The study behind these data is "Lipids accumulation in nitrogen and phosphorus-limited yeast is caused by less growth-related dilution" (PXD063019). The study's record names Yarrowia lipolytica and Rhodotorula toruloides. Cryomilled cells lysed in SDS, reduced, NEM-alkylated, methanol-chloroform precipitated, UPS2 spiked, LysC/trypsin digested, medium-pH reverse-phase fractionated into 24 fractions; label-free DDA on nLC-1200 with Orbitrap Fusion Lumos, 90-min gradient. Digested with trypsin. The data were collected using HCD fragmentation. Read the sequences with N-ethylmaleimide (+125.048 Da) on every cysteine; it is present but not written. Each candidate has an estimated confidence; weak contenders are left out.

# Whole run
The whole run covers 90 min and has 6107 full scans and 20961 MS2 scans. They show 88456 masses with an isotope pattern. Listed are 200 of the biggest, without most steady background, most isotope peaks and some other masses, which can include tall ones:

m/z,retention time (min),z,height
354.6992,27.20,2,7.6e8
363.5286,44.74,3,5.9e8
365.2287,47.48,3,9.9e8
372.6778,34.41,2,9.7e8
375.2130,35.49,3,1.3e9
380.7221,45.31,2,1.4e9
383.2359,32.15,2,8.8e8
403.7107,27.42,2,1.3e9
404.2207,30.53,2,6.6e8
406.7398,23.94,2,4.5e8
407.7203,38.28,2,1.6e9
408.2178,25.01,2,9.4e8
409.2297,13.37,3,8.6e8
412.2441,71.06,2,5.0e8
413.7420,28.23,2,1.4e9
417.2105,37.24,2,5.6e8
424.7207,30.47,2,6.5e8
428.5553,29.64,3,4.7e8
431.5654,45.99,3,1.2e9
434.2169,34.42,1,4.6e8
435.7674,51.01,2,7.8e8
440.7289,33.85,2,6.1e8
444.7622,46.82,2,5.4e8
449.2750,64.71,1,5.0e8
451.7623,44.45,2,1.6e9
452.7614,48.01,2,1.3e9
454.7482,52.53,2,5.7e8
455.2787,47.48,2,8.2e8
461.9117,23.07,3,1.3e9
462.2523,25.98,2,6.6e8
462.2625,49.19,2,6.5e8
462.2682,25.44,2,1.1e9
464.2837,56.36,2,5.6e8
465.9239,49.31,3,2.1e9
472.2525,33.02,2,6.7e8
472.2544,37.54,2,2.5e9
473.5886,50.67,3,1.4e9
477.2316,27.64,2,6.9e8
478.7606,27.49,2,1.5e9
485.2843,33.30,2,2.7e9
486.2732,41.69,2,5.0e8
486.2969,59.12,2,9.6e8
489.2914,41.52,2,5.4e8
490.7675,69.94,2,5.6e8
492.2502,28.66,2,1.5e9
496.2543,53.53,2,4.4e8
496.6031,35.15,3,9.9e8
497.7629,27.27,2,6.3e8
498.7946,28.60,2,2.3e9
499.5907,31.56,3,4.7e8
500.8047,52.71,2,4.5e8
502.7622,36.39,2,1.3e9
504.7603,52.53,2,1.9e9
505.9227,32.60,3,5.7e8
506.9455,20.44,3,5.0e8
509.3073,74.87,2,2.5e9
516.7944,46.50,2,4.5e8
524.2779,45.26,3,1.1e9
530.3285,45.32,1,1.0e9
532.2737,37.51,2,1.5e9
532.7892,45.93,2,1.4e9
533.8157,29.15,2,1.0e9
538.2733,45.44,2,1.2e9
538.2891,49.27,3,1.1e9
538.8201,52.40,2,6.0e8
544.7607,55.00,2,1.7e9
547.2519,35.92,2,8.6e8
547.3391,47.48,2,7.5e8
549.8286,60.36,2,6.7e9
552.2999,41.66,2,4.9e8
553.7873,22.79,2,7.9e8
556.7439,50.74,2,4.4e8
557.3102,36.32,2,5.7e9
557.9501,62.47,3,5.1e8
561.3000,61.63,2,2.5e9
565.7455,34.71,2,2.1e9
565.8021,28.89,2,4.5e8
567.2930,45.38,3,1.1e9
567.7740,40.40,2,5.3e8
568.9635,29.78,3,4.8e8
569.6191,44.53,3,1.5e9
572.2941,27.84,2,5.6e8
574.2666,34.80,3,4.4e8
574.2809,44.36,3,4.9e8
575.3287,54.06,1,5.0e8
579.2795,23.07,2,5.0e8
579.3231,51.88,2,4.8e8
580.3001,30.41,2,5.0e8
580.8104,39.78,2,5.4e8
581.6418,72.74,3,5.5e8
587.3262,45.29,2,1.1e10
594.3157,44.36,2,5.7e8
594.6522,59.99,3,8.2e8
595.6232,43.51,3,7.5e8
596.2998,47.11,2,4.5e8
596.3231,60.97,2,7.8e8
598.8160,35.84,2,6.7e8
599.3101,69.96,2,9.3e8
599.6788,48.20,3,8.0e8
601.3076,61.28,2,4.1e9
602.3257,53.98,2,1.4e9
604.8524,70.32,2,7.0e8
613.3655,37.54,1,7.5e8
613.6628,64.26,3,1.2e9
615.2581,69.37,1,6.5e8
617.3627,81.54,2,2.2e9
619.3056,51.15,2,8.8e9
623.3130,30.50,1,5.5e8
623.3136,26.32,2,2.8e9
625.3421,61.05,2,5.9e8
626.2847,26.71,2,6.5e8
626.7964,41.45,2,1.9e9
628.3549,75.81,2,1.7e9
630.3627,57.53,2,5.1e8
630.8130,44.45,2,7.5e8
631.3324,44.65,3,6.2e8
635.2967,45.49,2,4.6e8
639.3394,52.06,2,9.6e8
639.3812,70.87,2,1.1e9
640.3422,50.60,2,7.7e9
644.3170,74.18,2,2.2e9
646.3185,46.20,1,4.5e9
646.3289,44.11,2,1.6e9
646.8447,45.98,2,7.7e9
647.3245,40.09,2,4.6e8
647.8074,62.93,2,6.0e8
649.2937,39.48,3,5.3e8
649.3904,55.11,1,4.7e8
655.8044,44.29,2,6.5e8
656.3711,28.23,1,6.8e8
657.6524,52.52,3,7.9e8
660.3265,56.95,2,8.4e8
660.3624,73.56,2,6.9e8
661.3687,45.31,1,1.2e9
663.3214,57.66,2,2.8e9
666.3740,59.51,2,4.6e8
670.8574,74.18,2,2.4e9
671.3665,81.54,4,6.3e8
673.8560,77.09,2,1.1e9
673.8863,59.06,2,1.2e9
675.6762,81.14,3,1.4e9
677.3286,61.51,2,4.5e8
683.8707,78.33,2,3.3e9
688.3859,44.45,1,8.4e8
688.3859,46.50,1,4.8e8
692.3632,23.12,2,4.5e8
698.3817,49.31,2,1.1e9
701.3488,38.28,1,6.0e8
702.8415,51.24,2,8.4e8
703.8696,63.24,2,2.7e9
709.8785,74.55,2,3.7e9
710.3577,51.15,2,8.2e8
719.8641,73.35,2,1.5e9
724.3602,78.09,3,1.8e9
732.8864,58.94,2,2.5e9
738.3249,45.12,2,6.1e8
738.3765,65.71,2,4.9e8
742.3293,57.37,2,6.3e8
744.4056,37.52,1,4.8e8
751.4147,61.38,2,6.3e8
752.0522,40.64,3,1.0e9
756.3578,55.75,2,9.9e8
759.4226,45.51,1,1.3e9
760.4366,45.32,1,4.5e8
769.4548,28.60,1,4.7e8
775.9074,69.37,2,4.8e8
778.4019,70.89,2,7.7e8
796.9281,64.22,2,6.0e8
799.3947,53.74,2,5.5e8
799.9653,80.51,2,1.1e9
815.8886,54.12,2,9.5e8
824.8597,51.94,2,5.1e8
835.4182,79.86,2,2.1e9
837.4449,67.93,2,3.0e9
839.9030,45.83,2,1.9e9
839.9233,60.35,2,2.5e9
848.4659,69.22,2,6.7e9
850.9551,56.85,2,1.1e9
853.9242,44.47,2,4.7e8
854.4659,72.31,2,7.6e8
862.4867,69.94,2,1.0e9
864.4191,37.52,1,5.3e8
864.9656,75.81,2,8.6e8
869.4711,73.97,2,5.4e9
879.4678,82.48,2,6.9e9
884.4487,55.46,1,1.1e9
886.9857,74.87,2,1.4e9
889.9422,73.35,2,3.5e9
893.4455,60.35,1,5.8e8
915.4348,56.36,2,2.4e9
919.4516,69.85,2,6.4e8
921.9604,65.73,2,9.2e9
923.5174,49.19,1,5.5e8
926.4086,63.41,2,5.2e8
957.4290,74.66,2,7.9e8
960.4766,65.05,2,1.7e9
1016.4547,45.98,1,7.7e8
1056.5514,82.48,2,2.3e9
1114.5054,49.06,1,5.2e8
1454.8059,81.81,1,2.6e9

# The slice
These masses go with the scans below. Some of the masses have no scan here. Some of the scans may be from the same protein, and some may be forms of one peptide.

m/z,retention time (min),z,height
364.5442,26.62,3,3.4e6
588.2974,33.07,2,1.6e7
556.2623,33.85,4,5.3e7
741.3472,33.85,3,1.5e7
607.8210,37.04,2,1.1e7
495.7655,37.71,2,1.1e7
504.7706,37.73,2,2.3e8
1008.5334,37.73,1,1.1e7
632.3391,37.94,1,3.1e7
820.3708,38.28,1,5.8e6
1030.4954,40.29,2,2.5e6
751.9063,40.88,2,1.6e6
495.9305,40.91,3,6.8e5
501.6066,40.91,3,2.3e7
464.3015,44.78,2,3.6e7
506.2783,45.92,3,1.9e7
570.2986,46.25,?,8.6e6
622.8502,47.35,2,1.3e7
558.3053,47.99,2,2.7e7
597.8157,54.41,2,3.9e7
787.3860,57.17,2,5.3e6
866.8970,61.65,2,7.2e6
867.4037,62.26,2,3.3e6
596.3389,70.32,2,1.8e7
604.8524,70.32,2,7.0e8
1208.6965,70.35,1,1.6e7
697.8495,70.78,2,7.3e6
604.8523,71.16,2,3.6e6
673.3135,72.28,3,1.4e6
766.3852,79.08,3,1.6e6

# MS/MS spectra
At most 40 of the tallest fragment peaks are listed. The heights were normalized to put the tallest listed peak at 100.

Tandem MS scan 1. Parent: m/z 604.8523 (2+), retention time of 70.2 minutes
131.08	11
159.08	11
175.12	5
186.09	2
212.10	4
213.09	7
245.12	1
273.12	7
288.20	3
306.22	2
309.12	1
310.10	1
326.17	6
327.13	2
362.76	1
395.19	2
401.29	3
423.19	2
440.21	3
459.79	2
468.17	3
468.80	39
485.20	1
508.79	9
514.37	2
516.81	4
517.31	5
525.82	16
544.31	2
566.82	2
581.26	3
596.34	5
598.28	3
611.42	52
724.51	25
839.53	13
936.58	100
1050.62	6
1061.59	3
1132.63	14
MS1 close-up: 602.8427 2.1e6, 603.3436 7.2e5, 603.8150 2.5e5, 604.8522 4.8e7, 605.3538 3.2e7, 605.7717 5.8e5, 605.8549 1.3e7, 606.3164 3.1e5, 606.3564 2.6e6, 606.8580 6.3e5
Candidate peptides:
#1 SANPDLPILIR (confidence 99%)
Protein: RHTO0S01e07294g1_1 (FGENESH: predicted gene_10.40, A0A061AF79)
Matched peaks: 131.08 = a2 | 159.08 = b2 | 175.12 = y1 | 186.09 = int AN | 212.10 = int NP | 213.09 = int PD | 245.12 = a3 | 273.12 = b3 | 288.20 = y2 | 306.22 = y5^2 | 326.17 = int PDL | 327.13 = int NPD | 362.76 = y6^2 | 401.29 = y3 | 440.21 = int NPDL | 459.79 = y8-18^2 | 468.17 = b5-17 | 468.80 = y8^2 | 485.20 = b5 | 514.37 = y4 | 516.81 = y9-18^2 | 517.31 = y9-17^2 | 525.82 = y9^2 | 581.26 = b6-17 | 596.34 = parent-17^2 | 598.28 = b6 | 611.42 = y5 | 724.51 = y6 | 839.53 = y7 | 936.58 = y8 | 1050.62 = y9

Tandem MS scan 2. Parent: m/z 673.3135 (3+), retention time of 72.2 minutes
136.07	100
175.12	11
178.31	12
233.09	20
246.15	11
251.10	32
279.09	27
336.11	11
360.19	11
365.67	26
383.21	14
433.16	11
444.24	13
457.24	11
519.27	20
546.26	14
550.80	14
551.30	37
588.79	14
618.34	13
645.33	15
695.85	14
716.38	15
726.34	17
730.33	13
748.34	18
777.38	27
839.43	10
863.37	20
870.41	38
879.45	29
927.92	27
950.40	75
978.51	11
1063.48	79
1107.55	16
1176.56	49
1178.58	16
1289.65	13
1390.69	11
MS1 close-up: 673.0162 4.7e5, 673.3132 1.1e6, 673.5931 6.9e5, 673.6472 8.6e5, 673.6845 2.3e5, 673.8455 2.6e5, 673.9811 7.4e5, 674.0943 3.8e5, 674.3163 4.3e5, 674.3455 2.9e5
Candidate peptides:
#1 YDGEYTIILSDW[Oxidation]YHAR (confidence 70%)
#2 something else (confidence 30%)
Protein: Laccase (AAT19DRAFT_9364, A0A2T0A206), if the peptide is right
Matched peaks: 136.07 = Imm-Y | 175.12 = y1 | 246.15 = y2 | 251.10 = a2 | 279.09 = b2 | 336.11 = b3 | 383.21 = y3 | 588.79 = y9^2 | 645.33 = y10^2 | 695.85 = y11^2 | 748.34 = y5 | 777.38 = y12^2 | 863.37 = y6 | 870.41 = y14^2 | 927.92 = y15^2 | 950.40 = y7 | 1063.48 = y8 | 1176.56 = y9 | 1289.65 = y10 | 1390.69 = y11

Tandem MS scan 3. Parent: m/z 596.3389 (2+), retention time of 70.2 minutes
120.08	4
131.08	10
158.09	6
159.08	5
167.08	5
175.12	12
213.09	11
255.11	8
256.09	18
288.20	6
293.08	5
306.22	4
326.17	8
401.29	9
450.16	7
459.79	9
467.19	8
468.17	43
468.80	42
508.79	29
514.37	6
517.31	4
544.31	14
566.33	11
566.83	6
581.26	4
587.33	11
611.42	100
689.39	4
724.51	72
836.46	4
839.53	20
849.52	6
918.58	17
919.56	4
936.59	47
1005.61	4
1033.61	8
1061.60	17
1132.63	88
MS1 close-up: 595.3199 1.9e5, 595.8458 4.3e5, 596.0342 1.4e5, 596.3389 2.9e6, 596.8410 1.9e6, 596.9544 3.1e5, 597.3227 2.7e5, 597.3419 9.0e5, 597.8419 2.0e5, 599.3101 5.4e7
Against scan 1, this peptide measures about 17.03 Da lighter. Recurring here: that scan's y3, y4, y5, y5^2, y6, y7, y8 and y8^2. Shifted by that mass, divided by the ion's charge: that scan's b3 to 256.09, b5 to 468.17, b6 to 581.26, y9 to 1033.61, y9^2 to 517.31.
Candidate peptides:
#1 SAN[Ammonia-loss]PDLPILIR (confidence 90%)
Protein: RHTO0S01e07294g1_1 (FGENESH: predicted gene_10.40, A0A061AF79)
Matched peaks: 131.08 = a2 | 158.09 = y1-17 | 159.08 = b2 | 175.12 = y1 | 213.09 = int PD | 256.09 = b3 | 288.20 = y2 | 306.22 = y5^2 | 326.17 = int PDL | 401.29 = y3 | 450.16 = b5-18 | 459.79 = y8-18^2 | 468.17 = b5 | 468.80 = y8^2 | 508.79 = y9-17^2 | 514.37 = y4 | 517.31 = y9^2 | 544.31 = y10-17^2 | 581.26 = b6 | 587.33 = parent-18^2 | 611.42 = y5 | 724.51 = y6 | 839.53 = y7 | 918.58 = y8-18 | 919.56 = y8-17 | 936.59 = y8 | 1033.61 = y9

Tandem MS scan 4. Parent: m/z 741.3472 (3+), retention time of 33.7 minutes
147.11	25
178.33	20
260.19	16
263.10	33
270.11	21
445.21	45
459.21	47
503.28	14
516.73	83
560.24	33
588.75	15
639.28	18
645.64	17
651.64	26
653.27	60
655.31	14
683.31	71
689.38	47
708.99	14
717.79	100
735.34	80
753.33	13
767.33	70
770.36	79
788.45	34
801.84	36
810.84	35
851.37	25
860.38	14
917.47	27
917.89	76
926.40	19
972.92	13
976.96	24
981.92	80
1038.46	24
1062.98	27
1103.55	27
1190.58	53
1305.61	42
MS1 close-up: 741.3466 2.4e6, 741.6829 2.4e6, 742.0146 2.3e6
Candidate peptides:
#1 PGDQREPHDSGEEVSVDQLK (confidence 99%)
Protein: Acireductone dioxygenase (FGENESH: predicted gene_9.43, A0A0K3CNT6)
Matched peaks: 147.11 = y1 | 260.19 = y2 | 270.11 = b3 | 459.21 = b8^2 | 503.28 = y4 | 516.73 = b9^2 | 560.24 = b10^2 | 588.75 = b11^2 | 651.64 = y17^3 | 653.27 = b12^2 | 655.31 = a6 | 683.31 = b6 | 689.38 = y6 | 708.99 = y19^3 | 717.79 = b13^2 | 735.34 = parent-18^3 | 767.33 = b14^2 | 770.36 = y14^2 | 788.45 = y7 | 801.84 = b15-18^2 | 810.84 = b15^2 | 851.37 = b16-18^2 | 860.38 = b16^2 | 917.89 = b17^2 | 972.92 = b18-18^2 | 976.96 = y17^2 | 981.92 = b18^2 | 1038.46 = b19^2 | 1062.98 = y19^2 | 1103.55 = y10 | 1190.58 = y11 | 1305.61 = y12

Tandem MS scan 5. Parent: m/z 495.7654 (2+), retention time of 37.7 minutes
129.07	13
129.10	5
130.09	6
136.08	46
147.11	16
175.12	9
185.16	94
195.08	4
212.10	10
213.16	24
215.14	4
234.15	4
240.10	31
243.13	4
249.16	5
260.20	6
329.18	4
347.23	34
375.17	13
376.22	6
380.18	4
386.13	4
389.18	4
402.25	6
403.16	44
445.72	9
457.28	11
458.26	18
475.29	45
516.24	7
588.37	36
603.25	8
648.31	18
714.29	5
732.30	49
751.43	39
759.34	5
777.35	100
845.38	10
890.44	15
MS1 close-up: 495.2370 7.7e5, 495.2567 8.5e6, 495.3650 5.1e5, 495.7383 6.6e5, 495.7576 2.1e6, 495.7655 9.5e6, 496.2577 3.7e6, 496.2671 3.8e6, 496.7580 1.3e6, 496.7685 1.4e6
Candidate peptides:
#1 [Glu->pyro-Glu]-EQYLQSIK (confidence 75%)
#2 something else (confidence 25%)
Protein: Acireductone dioxygenase (FGENESH: predicted gene_9.43, A0A0K3CNT6), if the peptide is right
Matched peaks: 129.10 = y1-18 | 130.09 = y1-17 | 136.08 = Imm-Y | 147.11 = y1 | 212.10 = a2 | 240.10 = b2 | 260.20 = y2 | 329.18 = int LQS | 347.23 = y3 | 375.17 = a3 | 376.22 = y6^2 | 386.13 = b3-17 | 403.16 = b3 | 457.28 = y4-18 | 458.26 = y4-17 | 475.29 = y4 | 516.24 = b4 | 588.37 = y5 | 751.43 = y6

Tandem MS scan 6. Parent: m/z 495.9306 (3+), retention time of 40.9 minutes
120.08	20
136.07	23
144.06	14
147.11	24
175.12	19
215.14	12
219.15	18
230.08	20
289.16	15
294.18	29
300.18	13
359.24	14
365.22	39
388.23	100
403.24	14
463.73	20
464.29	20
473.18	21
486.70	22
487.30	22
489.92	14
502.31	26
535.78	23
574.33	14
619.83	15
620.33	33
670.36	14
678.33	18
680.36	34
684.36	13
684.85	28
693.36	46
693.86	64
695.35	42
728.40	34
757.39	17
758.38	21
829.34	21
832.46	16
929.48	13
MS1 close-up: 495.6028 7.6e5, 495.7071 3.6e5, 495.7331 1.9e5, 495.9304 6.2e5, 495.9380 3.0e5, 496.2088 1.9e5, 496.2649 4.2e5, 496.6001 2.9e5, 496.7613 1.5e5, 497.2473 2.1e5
Candidate peptides:
#1 VFRVPESN[Ammonia-loss]SVVNR (confidence 70%)
#2 something else (confidence 30%)
Protein: Dihydroorotate dehydrogenase (quinone), mitochondrial (FGENESH: predicted gene_1.395, A0A0K3C4I5), if the peptide is right
Matched peaks: 120.08 = Imm-F | 175.12 = y1 | 219.15 = a2 | 289.16 = y2 | 300.18 = b5^2 | 388.23 = y3 | 403.24 = b3 | 487.30 = y4 | 489.92 = parent-18^3 | 502.31 = b4 | 574.33 = y5 | 620.33 = y11^2 | 684.85 = y12-18^2 | 693.86 = y12^2 | 728.40 = b6 | 758.38 = y7

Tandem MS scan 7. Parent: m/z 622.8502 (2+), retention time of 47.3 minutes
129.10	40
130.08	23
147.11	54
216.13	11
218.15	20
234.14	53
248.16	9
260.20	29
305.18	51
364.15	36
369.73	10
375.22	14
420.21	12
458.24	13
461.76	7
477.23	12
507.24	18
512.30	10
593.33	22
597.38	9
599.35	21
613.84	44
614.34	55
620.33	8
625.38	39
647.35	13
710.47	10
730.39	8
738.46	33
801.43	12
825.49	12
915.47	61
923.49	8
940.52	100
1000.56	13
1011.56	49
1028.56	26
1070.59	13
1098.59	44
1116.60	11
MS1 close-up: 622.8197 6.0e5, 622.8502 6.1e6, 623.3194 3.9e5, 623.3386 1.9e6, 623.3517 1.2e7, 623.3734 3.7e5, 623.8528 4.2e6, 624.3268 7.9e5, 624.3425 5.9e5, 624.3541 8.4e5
Candidate peptides:
#1 RNLAGLLSDASK (confidence 99%)
Protein: phosphoinositide 5-phosphatase (Rt10032_c08g3646, A0A511KGX8)
Matched peaks: 129.10 = y1-18 | 130.08 = y1-17 | 147.11 = y1 | 216.13 = y2-18 | 234.14 = y2 | 305.18 = y3 | 369.73 = b7^2 | 420.21 = y4 | 461.76 = b9-18^2 | 507.24 = y5 | 512.30 = b5 | 597.38 = a6 | 613.84 = parent-18^2 | 614.34 = parent-17^2 | 620.33 = y6 | 625.38 = b6 | 710.47 = a7 | 738.46 = b7 | 825.49 = b8 | 923.49 = b9-17 | 940.52 = b9 | 1011.56 = b10 | 1070.59 = y11-18 | 1098.59 = b11

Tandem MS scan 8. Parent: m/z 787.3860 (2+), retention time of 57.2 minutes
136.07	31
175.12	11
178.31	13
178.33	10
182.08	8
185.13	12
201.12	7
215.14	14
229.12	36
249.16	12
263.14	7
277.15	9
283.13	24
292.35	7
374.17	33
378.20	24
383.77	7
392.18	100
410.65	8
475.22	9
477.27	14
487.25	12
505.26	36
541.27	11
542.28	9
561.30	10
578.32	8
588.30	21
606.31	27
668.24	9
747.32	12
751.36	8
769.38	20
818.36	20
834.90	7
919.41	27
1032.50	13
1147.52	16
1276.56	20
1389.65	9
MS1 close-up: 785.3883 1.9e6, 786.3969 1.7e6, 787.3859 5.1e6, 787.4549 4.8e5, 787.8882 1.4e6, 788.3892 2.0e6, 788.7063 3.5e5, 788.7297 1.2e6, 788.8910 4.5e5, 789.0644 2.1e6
Candidate peptides:
#1 IALEDLTAEQEADR (confidence 99%)
Protein: BY PROTMAP: gi|472585632|gb|EMS23183.1| DUF250 domain containing membrane protein [Rhodosporidium toruloides NP11] gi|647400682|emb|CDR46349.1| RHTO0S12e03532g1_1 [Rhodosporidium toruloides] (FGENESH: predicted gene_14.120, A0A0K3CM26)
Matched peaks: 175.12 = y1 | 185.13 = b2 | 542.28 = b5 | 747.32 = y6 | 818.36 = y7 | 919.41 = y8 | 1032.50 = y9 | 1147.52 = y10 | 1276.56 = y11 | 1389.65 = y12

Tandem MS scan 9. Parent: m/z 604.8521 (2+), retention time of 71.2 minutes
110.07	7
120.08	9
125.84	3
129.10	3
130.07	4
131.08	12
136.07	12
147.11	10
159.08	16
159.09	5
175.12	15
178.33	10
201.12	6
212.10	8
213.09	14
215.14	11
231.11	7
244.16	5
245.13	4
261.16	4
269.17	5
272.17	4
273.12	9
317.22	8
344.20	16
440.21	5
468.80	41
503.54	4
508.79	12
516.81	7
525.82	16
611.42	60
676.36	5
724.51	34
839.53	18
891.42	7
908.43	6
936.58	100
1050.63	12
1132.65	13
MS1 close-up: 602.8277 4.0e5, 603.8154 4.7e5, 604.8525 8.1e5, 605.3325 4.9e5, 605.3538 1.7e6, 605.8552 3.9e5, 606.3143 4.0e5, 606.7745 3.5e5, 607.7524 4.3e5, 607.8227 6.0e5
Same precursor as scan 1. Recurring here: that scan's y1, y5, y6, y7, y8, y8^2, y9 and y9^2.
Candidate peptides:
#1 SANPDLPILIR (confidence 99%)
Protein: RHTO0S01e07294g1_1 (FGENESH: predicted gene_10.40, A0A061AF79)
Matched peaks: 131.08 = a2 | 159.08 = b2 | 175.12 = y1 | 212.10 = int NP | 213.09 = int PD | 273.12 = b3 | 440.21 = int NPDL | 468.80 = y8^2 | 516.81 = y9-18^2 | 525.82 = y9^2 | 611.42 = y5 | 724.51 = y6 | 839.53 = y7 | 936.58 = y8 | 1050.63 = y9

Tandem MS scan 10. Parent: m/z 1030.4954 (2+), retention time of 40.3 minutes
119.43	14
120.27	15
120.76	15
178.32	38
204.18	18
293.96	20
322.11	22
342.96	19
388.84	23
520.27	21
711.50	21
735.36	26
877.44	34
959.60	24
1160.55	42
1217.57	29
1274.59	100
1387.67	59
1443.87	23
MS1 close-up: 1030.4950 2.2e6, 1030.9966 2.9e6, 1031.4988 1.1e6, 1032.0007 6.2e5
Candidate peptides:
#1 LSSGAAGELGGPADAAAGSSSAAGK (confidence 90%)
Protein: a variant or close relative of HECT-type E3 ubiquitin transferase (FGENESH: predicted gene_1.791, A0A0K3C8X7)
Matched peaks: 520.27 = y6 | 735.36 = y9 | 877.44 = y11 | 1160.55 = y14 | 1217.57 = y15 | 1274.59 = y16 | 1387.67 = y17

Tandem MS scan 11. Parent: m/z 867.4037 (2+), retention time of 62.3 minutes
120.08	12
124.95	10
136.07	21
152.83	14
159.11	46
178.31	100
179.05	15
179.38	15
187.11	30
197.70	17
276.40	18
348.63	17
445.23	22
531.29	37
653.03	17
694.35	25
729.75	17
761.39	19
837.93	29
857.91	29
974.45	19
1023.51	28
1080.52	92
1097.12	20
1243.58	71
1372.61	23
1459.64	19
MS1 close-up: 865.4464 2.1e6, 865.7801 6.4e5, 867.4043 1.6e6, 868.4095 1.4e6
Candidate peptides:
#1 SVSSEYGDFESDGLIK at M+1 (confidence 90%)
Protein: HECT-type E3 ubiquitin transferase (FGENESH: predicted gene_1.791, A0A0K3C8X7)
Matched peaks: 120.08 = Imm-F | 136.07 = Imm-Y | 159.11 = a2 | 187.11 = b2 | 761.39 = y7 | 1023.51 = y9 | 1080.52 = y10 | 1243.58 = y11 | 1372.61 = y12 | 1459.64 = y13

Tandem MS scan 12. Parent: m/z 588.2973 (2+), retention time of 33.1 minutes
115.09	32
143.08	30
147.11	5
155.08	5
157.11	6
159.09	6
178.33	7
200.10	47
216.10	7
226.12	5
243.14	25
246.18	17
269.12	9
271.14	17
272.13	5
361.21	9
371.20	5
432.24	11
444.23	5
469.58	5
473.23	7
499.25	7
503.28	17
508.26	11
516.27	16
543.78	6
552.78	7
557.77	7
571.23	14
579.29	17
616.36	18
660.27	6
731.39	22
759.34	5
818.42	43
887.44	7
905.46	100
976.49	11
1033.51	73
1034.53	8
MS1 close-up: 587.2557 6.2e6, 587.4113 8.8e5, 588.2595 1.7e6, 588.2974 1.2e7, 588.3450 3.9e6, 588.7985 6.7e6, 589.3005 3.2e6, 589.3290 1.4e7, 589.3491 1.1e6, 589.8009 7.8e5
Candidate peptides:
#1 AAGASSDLAADVK (confidence 99%)
Protein: HECT-type E3 ubiquitin transferase (FGENESH: predicted gene_1.791, A0A0K3C8X7)
Matched peaks: 115.09 = a2 | 143.08 = b2 | 147.11 = y1 | 200.10 = b3 | 216.10 = int GAS | 243.14 = a4 | 246.18 = y2 | 271.14 = b4 | 361.21 = y3 | 432.24 = y4 | 444.23 = y9-18^2 | 503.28 = y5 | 508.26 = y11-18^2 | 552.78 = y12^2 | 579.29 = parent-18^2 | 616.36 = y6 | 731.39 = y7 | 818.42 = y8 | 905.46 = y9 | 976.49 = y10 | 1033.51 = y11

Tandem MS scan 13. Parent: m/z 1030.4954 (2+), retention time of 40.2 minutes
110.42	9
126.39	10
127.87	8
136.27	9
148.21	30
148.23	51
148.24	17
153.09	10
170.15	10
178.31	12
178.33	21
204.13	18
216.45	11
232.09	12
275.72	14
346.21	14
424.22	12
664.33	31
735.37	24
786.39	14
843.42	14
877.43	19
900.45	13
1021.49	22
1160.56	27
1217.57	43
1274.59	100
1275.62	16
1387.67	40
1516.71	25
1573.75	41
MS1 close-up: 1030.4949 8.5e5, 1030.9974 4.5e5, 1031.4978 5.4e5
The same precursor as scan 10 and at about the same time. Recurring here: scan 10's y9, y11, y14, y15, y16 and y17.
Candidate peptides:
#1 LSSGAAGELGGPADAAAGSSSAAGK (confidence 90%)
Protein: a variant or close relative of HECT-type E3 ubiquitin transferase (FGENESH: predicted gene_1.791, A0A0K3C8X7)
Matched peaks: 204.13 = y2 | 346.21 = y4 | 664.33 = y8 | 735.37 = y9 | 786.39 = b9 | 843.42 = b10 | 877.43 = y11 | 900.45 = b11 | 1021.49 = parent-18^2 | 1160.56 = y14 | 1217.57 = y15 | 1274.59 = y16 | 1387.67 = y17 | 1516.71 = y18 | 1573.75 = y19

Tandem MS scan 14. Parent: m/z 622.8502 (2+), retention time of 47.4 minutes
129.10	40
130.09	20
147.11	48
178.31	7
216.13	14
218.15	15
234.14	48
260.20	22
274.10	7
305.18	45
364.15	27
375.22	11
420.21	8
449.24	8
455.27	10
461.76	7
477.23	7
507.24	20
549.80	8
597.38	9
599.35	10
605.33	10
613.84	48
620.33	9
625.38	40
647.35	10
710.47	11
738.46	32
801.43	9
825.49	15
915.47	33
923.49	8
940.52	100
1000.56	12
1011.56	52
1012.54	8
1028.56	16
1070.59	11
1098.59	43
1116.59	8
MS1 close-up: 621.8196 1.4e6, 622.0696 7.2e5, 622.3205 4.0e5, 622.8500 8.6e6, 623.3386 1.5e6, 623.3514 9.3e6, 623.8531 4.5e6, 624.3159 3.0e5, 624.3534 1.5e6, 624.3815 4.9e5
The same precursor as scan 7 and at about the same time. The peaks in common include scan 7's b10, b11, y1, y2, y3, y4, y5 and y6.
Candidate peptides:
#1 RNLAGLLSDASK (confidence 99%)
Protein: phosphoinositide 5-phosphatase (Rt10032_c08g3646, A0A511KGX8)
Matched peaks: 129.10 = y1-18 | 130.09 = y1-17 | 147.11 = y1 | 216.13 = y2-18 | 234.14 = y2 | 274.10 = int SDA | 305.18 = y3 | 420.21 = y4 | 455.27 = b4 | 461.76 = b9-18^2 | 507.24 = y5 | 549.80 = b11^2 | 597.38 = a6 | 613.84 = parent-18^2 | 620.33 = y6 | 625.38 = b6 | 710.47 = a7 | 738.46 = b7 | 825.49 = b8 | 923.49 = b9-17 | 940.52 = b9 | 1011.56 = b10 | 1070.59 = y11-18 | 1098.59 = b11

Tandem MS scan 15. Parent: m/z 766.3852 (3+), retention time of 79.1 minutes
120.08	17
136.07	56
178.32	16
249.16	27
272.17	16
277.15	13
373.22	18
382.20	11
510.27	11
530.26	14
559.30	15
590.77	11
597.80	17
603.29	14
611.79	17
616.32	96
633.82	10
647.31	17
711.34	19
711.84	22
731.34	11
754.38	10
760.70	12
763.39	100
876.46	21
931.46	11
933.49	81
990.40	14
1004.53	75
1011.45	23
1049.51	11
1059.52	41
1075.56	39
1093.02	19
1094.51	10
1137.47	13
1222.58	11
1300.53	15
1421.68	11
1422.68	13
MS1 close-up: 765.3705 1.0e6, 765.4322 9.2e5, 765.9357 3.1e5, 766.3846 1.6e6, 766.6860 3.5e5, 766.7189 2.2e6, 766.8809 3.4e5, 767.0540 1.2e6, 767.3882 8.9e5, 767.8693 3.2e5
Candidate peptides:
#1 LSGAPHGPVDQYAAGLFGWTPR (confidence 99%)
Protein: Laccase (AAT19DRAFT_9364, A0A2T0A206)
Matched peaks: 120.08 = Imm-F | 136.07 = Imm-Y | 272.17 = y2 | 373.22 = y3 | 382.20 = y6^2 | 530.26 = b11^2 | 559.30 = y4 | 603.29 = int PHGPVD | 611.79 = b12^2 | 616.32 = y5 | 647.31 = b13^2 | 711.34 = b15^2 | 711.84 = b15^2 iso1 | 760.70 = parent-17^3 | 763.39 = y6 | 876.46 = y7 | 931.46 = b10 | 933.49 = y8 | 1004.53 = y9 | 1059.52 = b11 | 1075.56 = y10 | 1222.58 = b12 | 1421.68 = b15 | 1422.68 = b15 iso1

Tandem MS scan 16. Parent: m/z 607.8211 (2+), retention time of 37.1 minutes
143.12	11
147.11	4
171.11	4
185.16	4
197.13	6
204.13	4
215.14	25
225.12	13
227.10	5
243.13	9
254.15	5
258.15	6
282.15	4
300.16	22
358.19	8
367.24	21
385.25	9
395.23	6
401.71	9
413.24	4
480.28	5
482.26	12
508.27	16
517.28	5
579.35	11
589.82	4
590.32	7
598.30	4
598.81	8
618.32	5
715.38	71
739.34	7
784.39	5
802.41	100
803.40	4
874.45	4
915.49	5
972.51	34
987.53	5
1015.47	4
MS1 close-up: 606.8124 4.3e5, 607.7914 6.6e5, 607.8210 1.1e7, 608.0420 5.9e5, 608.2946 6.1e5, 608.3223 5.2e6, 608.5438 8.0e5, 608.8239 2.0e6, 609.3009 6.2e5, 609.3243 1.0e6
Candidate peptides:
#1 Q[Deamidated]LGISPTGNAAGK (confidence 99%)
Protein: Laccase (AAT19DRAFT_9364, A0A2T0A206)
Matched peaks: 143.12 = int LG-28 | 147.11 = y1 | 171.11 = int LG | 204.13 = y2 | 215.14 = a2 | 225.12 = b2-18 | 243.13 = b2 | 258.15 = y3-17 | 282.15 = b3-18 | 300.16 = b3 | 358.19 = y8^2 | 385.25 = a4 | 395.23 = b4-18 | 401.71 = y9^2 | 413.24 = b4 | 482.26 = b5-18 | 517.28 = y6 | 618.32 = y7 | 715.38 = y8 | 784.39 = y9-18 | 802.41 = y9 | 915.49 = y10 | 972.51 = y11

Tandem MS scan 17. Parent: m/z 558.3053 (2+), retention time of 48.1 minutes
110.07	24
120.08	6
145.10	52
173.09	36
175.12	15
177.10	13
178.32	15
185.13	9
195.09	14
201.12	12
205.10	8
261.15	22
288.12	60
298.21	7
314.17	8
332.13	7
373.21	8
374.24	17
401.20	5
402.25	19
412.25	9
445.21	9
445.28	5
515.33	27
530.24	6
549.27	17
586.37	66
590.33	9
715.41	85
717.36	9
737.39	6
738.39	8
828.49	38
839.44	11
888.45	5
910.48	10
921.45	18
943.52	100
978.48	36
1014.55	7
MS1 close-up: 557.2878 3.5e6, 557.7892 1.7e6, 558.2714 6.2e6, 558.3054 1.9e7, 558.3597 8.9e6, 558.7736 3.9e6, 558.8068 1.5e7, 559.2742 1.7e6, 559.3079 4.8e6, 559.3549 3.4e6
Candidate peptides:
#1 TADLEAIQVR (confidence 99%)
Protein: HECT-type E3 ubiquitin transferase (FGENESH: predicted gene_1.791, A0A0K3C8X7)
Matched peaks: 145.10 = a2 | 173.09 = b2 | 175.12 = y1 | 185.13 = int AI | 288.12 = b3 | 314.17 = int LEA | 373.21 = a4 | 401.20 = b4 | 402.25 = y3 | 412.25 = int AIQV | 515.33 = y4 | 530.24 = b5 | 586.37 = y5 | 715.41 = y6 | 828.49 = y7 | 943.52 = y8 | 1014.55 = y9

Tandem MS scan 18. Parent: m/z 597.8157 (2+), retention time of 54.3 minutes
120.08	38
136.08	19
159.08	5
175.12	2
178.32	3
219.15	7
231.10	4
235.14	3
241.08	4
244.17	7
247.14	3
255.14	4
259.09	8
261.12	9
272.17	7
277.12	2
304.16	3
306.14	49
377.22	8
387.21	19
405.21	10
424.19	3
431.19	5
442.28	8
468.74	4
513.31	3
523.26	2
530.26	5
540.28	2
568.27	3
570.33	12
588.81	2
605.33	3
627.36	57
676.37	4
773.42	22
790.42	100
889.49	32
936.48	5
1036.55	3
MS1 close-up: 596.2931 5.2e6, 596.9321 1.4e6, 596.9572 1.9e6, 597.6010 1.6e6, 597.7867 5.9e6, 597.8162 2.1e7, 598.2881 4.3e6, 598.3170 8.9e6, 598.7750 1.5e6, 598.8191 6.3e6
Candidate peptides:
#1 TGFVYGGAGLPR (confidence 99%)
Protein: Dihydroorotate dehydrogenase (quinone), mitochondrial (FGENESH: predicted gene_1.395, A0A0K3C4I5)
Matched peaks: 120.08 = Imm-F | 136.08 = Imm-Y | 159.08 = b2 | 175.12 = y1 | 219.15 = int FV-28 | 247.14 = int FV | 255.14 = y2-17 | 272.17 = y2 | 304.16 = int GFV | 306.14 = b3 | 377.22 = a4 | 405.21 = b4 | 442.28 = y4 | 513.31 = y5 | 540.28 = a5 | 568.27 = b5 | 570.33 = y6 | 588.81 = parent-18^2 | 627.36 = y7 | 790.42 = y8 | 889.49 = y9 | 1036.55 = y10

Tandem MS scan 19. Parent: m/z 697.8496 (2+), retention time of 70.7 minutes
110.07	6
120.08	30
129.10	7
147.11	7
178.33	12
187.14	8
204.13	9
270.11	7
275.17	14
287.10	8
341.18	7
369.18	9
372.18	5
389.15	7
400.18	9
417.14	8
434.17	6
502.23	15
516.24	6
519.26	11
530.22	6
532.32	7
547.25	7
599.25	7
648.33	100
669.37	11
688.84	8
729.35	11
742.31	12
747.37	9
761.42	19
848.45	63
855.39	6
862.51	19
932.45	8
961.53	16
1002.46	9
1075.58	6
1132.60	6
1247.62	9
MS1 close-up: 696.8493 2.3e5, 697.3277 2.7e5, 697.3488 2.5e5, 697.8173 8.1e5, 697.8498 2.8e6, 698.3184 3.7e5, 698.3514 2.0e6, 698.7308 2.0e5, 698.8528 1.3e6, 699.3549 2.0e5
Candidate peptides:
#1 FN[Deamidated]GNLSIPFEAGK (confidence 99%)
Protein: Laccase (AAT19DRAFT_9364, A0A2T0A206)
Matched peaks: 120.08 = Imm-F | 129.10 = y1-18 | 147.11 = y1 | 204.13 = y2 | 275.17 = y3 | 287.10 = int N[Deamidated]GN | 372.18 = int GNLS | 400.18 = int N[Deamidated]GNL | 417.14 = b4-17 | 434.17 = b4 | 502.23 = int PFEAG | 519.26 = a5 | 530.22 = b5-17 | 547.25 = b5 | 648.33 = y6 | 688.84 = parent-18^2 | 729.35 = b7-18 | 747.37 = b7 | 761.42 = y7 | 848.45 = y8 | 961.53 = y9 | 1075.58 = y10 | 1132.60 = y11 | 1247.62 = y12

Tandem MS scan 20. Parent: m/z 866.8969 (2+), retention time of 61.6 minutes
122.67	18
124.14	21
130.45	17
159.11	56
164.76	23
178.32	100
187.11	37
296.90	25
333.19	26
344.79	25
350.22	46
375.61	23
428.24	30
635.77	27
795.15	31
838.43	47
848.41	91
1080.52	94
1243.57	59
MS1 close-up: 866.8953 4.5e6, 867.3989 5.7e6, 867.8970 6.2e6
Candidate peptides:
#1 SVSSEYGDFESDGLIK (confidence 60%)
#2 something else (confidence 40%)
Protein: HECT-type E3 ubiquitin transferase (FGENESH: predicted gene_1.791, A0A0K3C8X7), if the peptide is right
Matched peaks: 159.11 = a2 | 187.11 = b2 | 1080.52 = y10 | 1243.57 = y11

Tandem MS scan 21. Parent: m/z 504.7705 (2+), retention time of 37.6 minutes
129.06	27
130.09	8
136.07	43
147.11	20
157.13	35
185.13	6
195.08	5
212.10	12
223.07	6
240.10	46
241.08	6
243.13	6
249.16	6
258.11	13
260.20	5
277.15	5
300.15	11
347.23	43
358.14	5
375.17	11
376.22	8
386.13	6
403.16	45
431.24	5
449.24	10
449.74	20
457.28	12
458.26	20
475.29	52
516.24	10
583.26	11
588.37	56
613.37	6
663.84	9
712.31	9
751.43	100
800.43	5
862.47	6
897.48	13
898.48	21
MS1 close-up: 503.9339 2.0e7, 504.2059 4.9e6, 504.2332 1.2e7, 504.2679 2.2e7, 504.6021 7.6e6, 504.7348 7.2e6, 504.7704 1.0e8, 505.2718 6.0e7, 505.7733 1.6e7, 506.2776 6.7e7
Candidate peptides:
#1 EQYLQSIK (confidence 99%)
Protein: Acireductone dioxygenase (FGENESH: predicted gene_9.43, A0A0K3CNT6)
Matched peaks: 130.09 = y1-17 | 136.07 = Imm-Y | 147.11 = y1 | 240.10 = b2-18 | 241.08 = b2-17 | 249.16 = int YL-28 | 258.11 = b2 | 260.20 = y2 | 277.15 = int YL | 347.23 = y3 | 376.22 = y6^2 | 403.16 = b3-18 | 431.24 = y7-18^2 | 457.28 = y4-18 | 458.26 = y4-17 | 475.29 = y4 | 516.24 = b4-18 | 588.37 = y5 | 751.43 = y6 | 862.47 = y7-17

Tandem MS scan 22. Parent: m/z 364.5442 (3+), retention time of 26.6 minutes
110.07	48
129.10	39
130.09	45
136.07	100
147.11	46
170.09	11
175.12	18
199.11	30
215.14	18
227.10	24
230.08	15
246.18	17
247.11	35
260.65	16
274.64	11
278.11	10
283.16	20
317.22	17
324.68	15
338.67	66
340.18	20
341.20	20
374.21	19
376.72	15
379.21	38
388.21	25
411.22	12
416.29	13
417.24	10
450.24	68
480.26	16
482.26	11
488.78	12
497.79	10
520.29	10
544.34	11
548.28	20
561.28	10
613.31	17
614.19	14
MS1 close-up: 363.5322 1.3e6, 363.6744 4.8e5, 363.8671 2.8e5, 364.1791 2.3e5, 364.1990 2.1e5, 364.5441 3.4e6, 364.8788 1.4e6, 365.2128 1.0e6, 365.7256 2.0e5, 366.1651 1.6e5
Candidate peptides:
#1 PELAHQVAVK (confidence 99%)
Protein: Dihydroorotate dehydrogenase (quinone), mitochondrial (FGENESH: predicted gene_1.395, A0A0K3C4I5)
Matched peaks: 110.07 = Imm-H | 129.10 = y1-18 | 130.09 = y1-17 | 147.11 = y1 | 199.11 = a2 | 227.10 = b2 | 246.18 = y2 | 274.64 = b5^2 | 317.22 = y3 | 338.67 = b6^2 | 340.18 = b3 | 341.20 = y6^2 | 376.72 = y7^2 | 388.21 = b7^2 | 411.22 = b4 | 416.29 = y4 | 450.24 = int LAHQ | 488.78 = y9-18^2 | 497.79 = y9^2 | 520.29 = a5 | 544.34 = y5 | 548.28 = b5

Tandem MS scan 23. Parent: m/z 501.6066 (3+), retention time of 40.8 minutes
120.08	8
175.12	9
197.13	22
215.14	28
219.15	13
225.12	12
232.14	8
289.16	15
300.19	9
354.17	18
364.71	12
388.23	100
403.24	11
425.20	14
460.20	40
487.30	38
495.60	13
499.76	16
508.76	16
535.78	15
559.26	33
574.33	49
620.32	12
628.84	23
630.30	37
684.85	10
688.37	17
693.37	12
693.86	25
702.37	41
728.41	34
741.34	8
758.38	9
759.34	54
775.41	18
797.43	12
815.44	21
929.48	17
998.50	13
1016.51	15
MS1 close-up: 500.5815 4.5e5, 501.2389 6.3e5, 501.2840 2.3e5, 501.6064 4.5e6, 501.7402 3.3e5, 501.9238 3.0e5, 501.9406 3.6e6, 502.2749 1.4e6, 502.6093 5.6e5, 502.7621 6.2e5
Candidate peptides:
#1 VFRVPESNSVVNR (confidence 99%)
Protein: Dihydroorotate dehydrogenase (quinone), mitochondrial (FGENESH: predicted gene_1.395, A0A0K3C4I5)
Matched peaks: 120.08 = Imm-F | 175.12 = y1 | 197.13 = int VP | 219.15 = a2 | 289.16 = y2 | 300.19 = b5^2 | 364.71 = b6^2 | 388.23 = y3 | 403.24 = b3 | 487.30 = y4 | 495.60 = parent-18^3 | 499.76 = b9-18^2 | 508.76 = b9^2 | 574.33 = y5 | 620.32 = y11-17^2 | 628.84 = y11^2 | 688.37 = y6 | 693.37 = y12-18^2 | 693.86 = y12-17^2 | 702.37 = y12^2 | 728.41 = b6 | 758.38 = y7-17 | 775.41 = y7 | 797.43 = b7-18 | 815.44 = b7 | 929.48 = b8 | 998.50 = b9-18 | 1016.51 = b9

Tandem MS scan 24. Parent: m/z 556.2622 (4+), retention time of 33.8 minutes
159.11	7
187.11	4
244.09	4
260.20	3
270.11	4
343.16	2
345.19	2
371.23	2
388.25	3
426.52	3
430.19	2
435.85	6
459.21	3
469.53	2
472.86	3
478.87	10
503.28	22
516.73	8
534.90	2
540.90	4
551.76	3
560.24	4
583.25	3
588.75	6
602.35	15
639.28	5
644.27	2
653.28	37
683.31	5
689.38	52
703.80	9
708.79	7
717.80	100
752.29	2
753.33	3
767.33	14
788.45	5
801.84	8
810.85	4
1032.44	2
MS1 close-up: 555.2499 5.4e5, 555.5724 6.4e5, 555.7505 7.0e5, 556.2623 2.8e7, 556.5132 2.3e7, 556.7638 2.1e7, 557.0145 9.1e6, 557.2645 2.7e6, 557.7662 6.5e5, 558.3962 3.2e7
The same neutral mass as scan 4, at another charge and at about the same time. The peaks in common include that scan's b12^2, b13^2, b14^2, b15^2, y2, y4, y6 and y7.
Candidate peptides:
#1 PGDQREPHDSGEEVSVDQLK (confidence 99%)
Protein: Acireductone dioxygenase (FGENESH: predicted gene_9.43, A0A0K3CNT6)
Matched peaks: 159.11 = int VS-28 | 187.11 = int VS | 244.09 = int DQ | 260.20 = y2 | 270.11 = b3 | 343.16 = int VDQ | 345.19 = y6^2 | 371.23 = y3-17 | 388.25 = y3 | 430.19 = int SVDQ | 435.85 = b12^3 | 459.21 = b8^2 | 478.87 = b13^3 | 503.28 = y4 | 516.73 = b9^2 | 540.90 = b15^3 | 551.76 = parent-18^4 | 560.24 = b10^2 | 588.75 = b11^2 | 602.35 = y5 | 644.27 = b12-18^2 | 653.28 = b12^2 | 683.31 = b6 | 689.38 = y6 | 708.79 = b13-18^2 | 717.80 = b13^2 | 767.33 = b14^2 | 788.45 = y7 | 801.84 = b15-18^2 | 810.85 = b15^2 | 1032.44 = b9

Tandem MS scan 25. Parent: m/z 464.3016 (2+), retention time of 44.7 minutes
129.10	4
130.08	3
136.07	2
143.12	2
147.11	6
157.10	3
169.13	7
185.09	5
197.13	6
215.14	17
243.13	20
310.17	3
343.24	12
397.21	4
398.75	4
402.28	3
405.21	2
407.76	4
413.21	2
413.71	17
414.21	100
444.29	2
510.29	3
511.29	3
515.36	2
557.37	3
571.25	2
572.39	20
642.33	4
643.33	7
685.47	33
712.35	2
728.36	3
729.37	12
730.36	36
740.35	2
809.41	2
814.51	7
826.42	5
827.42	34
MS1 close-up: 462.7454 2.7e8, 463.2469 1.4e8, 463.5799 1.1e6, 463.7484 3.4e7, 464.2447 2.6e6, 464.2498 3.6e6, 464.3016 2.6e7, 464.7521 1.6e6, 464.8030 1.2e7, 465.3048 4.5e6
Candidate peptides: no reliable match

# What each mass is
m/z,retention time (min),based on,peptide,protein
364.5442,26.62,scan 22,PELAHQVAVK,"Dihydroorotate dehydrogenase (quinone), mitochondrial (A0A0K3C4I5)"
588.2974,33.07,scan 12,AAGASSDLAADVK,HECT-type E3 ubiquitin transferase (A0A0K3C8X7)
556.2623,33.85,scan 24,PGDQREPHDSGEEVSVDQLK,Acireductone dioxygenase (A0A0K3CNT6)
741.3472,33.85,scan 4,PGDQREPHDSGEEVSVDQLK,Acireductone dioxygenase (A0A0K3CNT6)
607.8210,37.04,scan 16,Q[Deamidated]LGISPTGNAAGK,Laccase (A0A2T0A206)
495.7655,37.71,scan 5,[Glu->pyro-Glu]-EQYLQSIK (uncertain),"Acireductone dioxygenase (A0A0K3CNT6), if the peptide is right"
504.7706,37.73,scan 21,EQYLQSIK,Acireductone dioxygenase (A0A0K3CNT6)
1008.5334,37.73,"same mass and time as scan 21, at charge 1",EQYLQSIK,Acireductone dioxygenase (A0A0K3CNT6)
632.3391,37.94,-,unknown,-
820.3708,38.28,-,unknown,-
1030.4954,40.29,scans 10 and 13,LSSGAAGELGGPADAAAGSSSAAGK,a variant or close relative of HECT-type E3 ubiquitin transferase (A0A0K3C8X7)
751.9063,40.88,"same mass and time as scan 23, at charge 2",VFRVPESNSVVNR,"Dihydroorotate dehydrogenase (quinone), mitochondrial (A0A0K3C4I5)"
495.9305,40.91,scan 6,VFRVPESN[Ammonia-loss]SVVNR (uncertain),"Dihydroorotate dehydrogenase (quinone), mitochondrial (A0A0K3C4I5), if the peptide is right"
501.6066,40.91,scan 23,VFRVPESNSVVNR,"Dihydroorotate dehydrogenase (quinone), mitochondrial (A0A0K3C4I5)"
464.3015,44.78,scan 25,unknown,-
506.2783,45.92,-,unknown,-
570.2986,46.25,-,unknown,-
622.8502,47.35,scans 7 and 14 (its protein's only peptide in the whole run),RNLAGLLSDASK,phosphoinositide 5-phosphatase (A0A511KGX8) (rests on one peptide)
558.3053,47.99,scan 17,TADLEAIQVR,HECT-type E3 ubiquitin transferase (A0A0K3C8X7)
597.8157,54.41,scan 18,TGFVYGGAGLPR,"Dihydroorotate dehydrogenase (quinone), mitochondrial (A0A0K3C4I5)"
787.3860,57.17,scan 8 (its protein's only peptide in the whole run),IALEDLTAEQEADR,BY PROTMAP: gi|472585632|gb|EMS23183.1| DUF250 domain containing membrane protein [Rhodosporidium toruloides NP11] gi|647400682|emb|CDR46349.1| RHTO0S12e03532g1_1 [Rhodosporidium toruloides] (A0A0K3CM26) (rests on one peptide)
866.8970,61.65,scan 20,SVSSEYGDFESDGLIK (uncertain),"HECT-type E3 ubiquitin transferase (A0A0K3C8X7), if the peptide is right"
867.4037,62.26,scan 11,SVSSEYGDFESDGLIK at M+1,HECT-type E3 ubiquitin transferase (A0A0K3C8X7)
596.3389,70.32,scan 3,SAN[Ammonia-loss]PDLPILIR,RHTO0S01e07294g1_1 (A0A061AF79)
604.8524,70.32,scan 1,SANPDLPILIR,RHTO0S01e07294g1_1 (A0A061AF79)
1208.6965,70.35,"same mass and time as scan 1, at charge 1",SANPDLPILIR,RHTO0S01e07294g1_1 (A0A061AF79)
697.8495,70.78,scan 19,FN[Deamidated]GNLSIPFEAGK,Laccase (A0A2T0A206)
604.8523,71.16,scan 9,SANPDLPILIR,RHTO0S01e07294g1_1 (A0A061AF79)
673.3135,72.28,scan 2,YDGEYTIILSDW[Oxidation]YHAR (uncertain),"Laccase (A0A2T0A206), if the peptide is right"
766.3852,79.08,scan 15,LSGAPHGPVDQYAAGLFGWTPR,Laccase (A0A2T0A206)

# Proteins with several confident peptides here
- Scans 4, 21 and 24: 2 peptides of Acireductone dioxygenase (FGENESH: predicted gene_9.43, A0A0K3CNT6). These scans cover residues 10-29 and 165-172 of its 173 residues. Scan 5 may belong here too.
- Scans 10, 11, 12, 13 and 17: 4 peptides of HECT-type E3 ubiquitin transferase (FGENESH: predicted gene_1.791, A0A0K3C8X7) or of its close relatives. Scan 20 may belong here too.
- Scans 15, 16 and 19: 3 peptides of Laccase (AAT19DRAFT_9364, A0A2T0A206). These scans cover residues 207-219, 527-539 and 545-566 of its 633 residues. Scan 2 may belong here too.
- Scans 18, 22 and 23: 3 peptides of Dihydroorotate dehydrogenase (quinone), mitochondrial (FGENESH: predicted gene_1.395, A0A0K3C4I5). These scans cover residues 135-144, 217-229 and 491-502 of its 709 residues. Scan 6 may belong here too.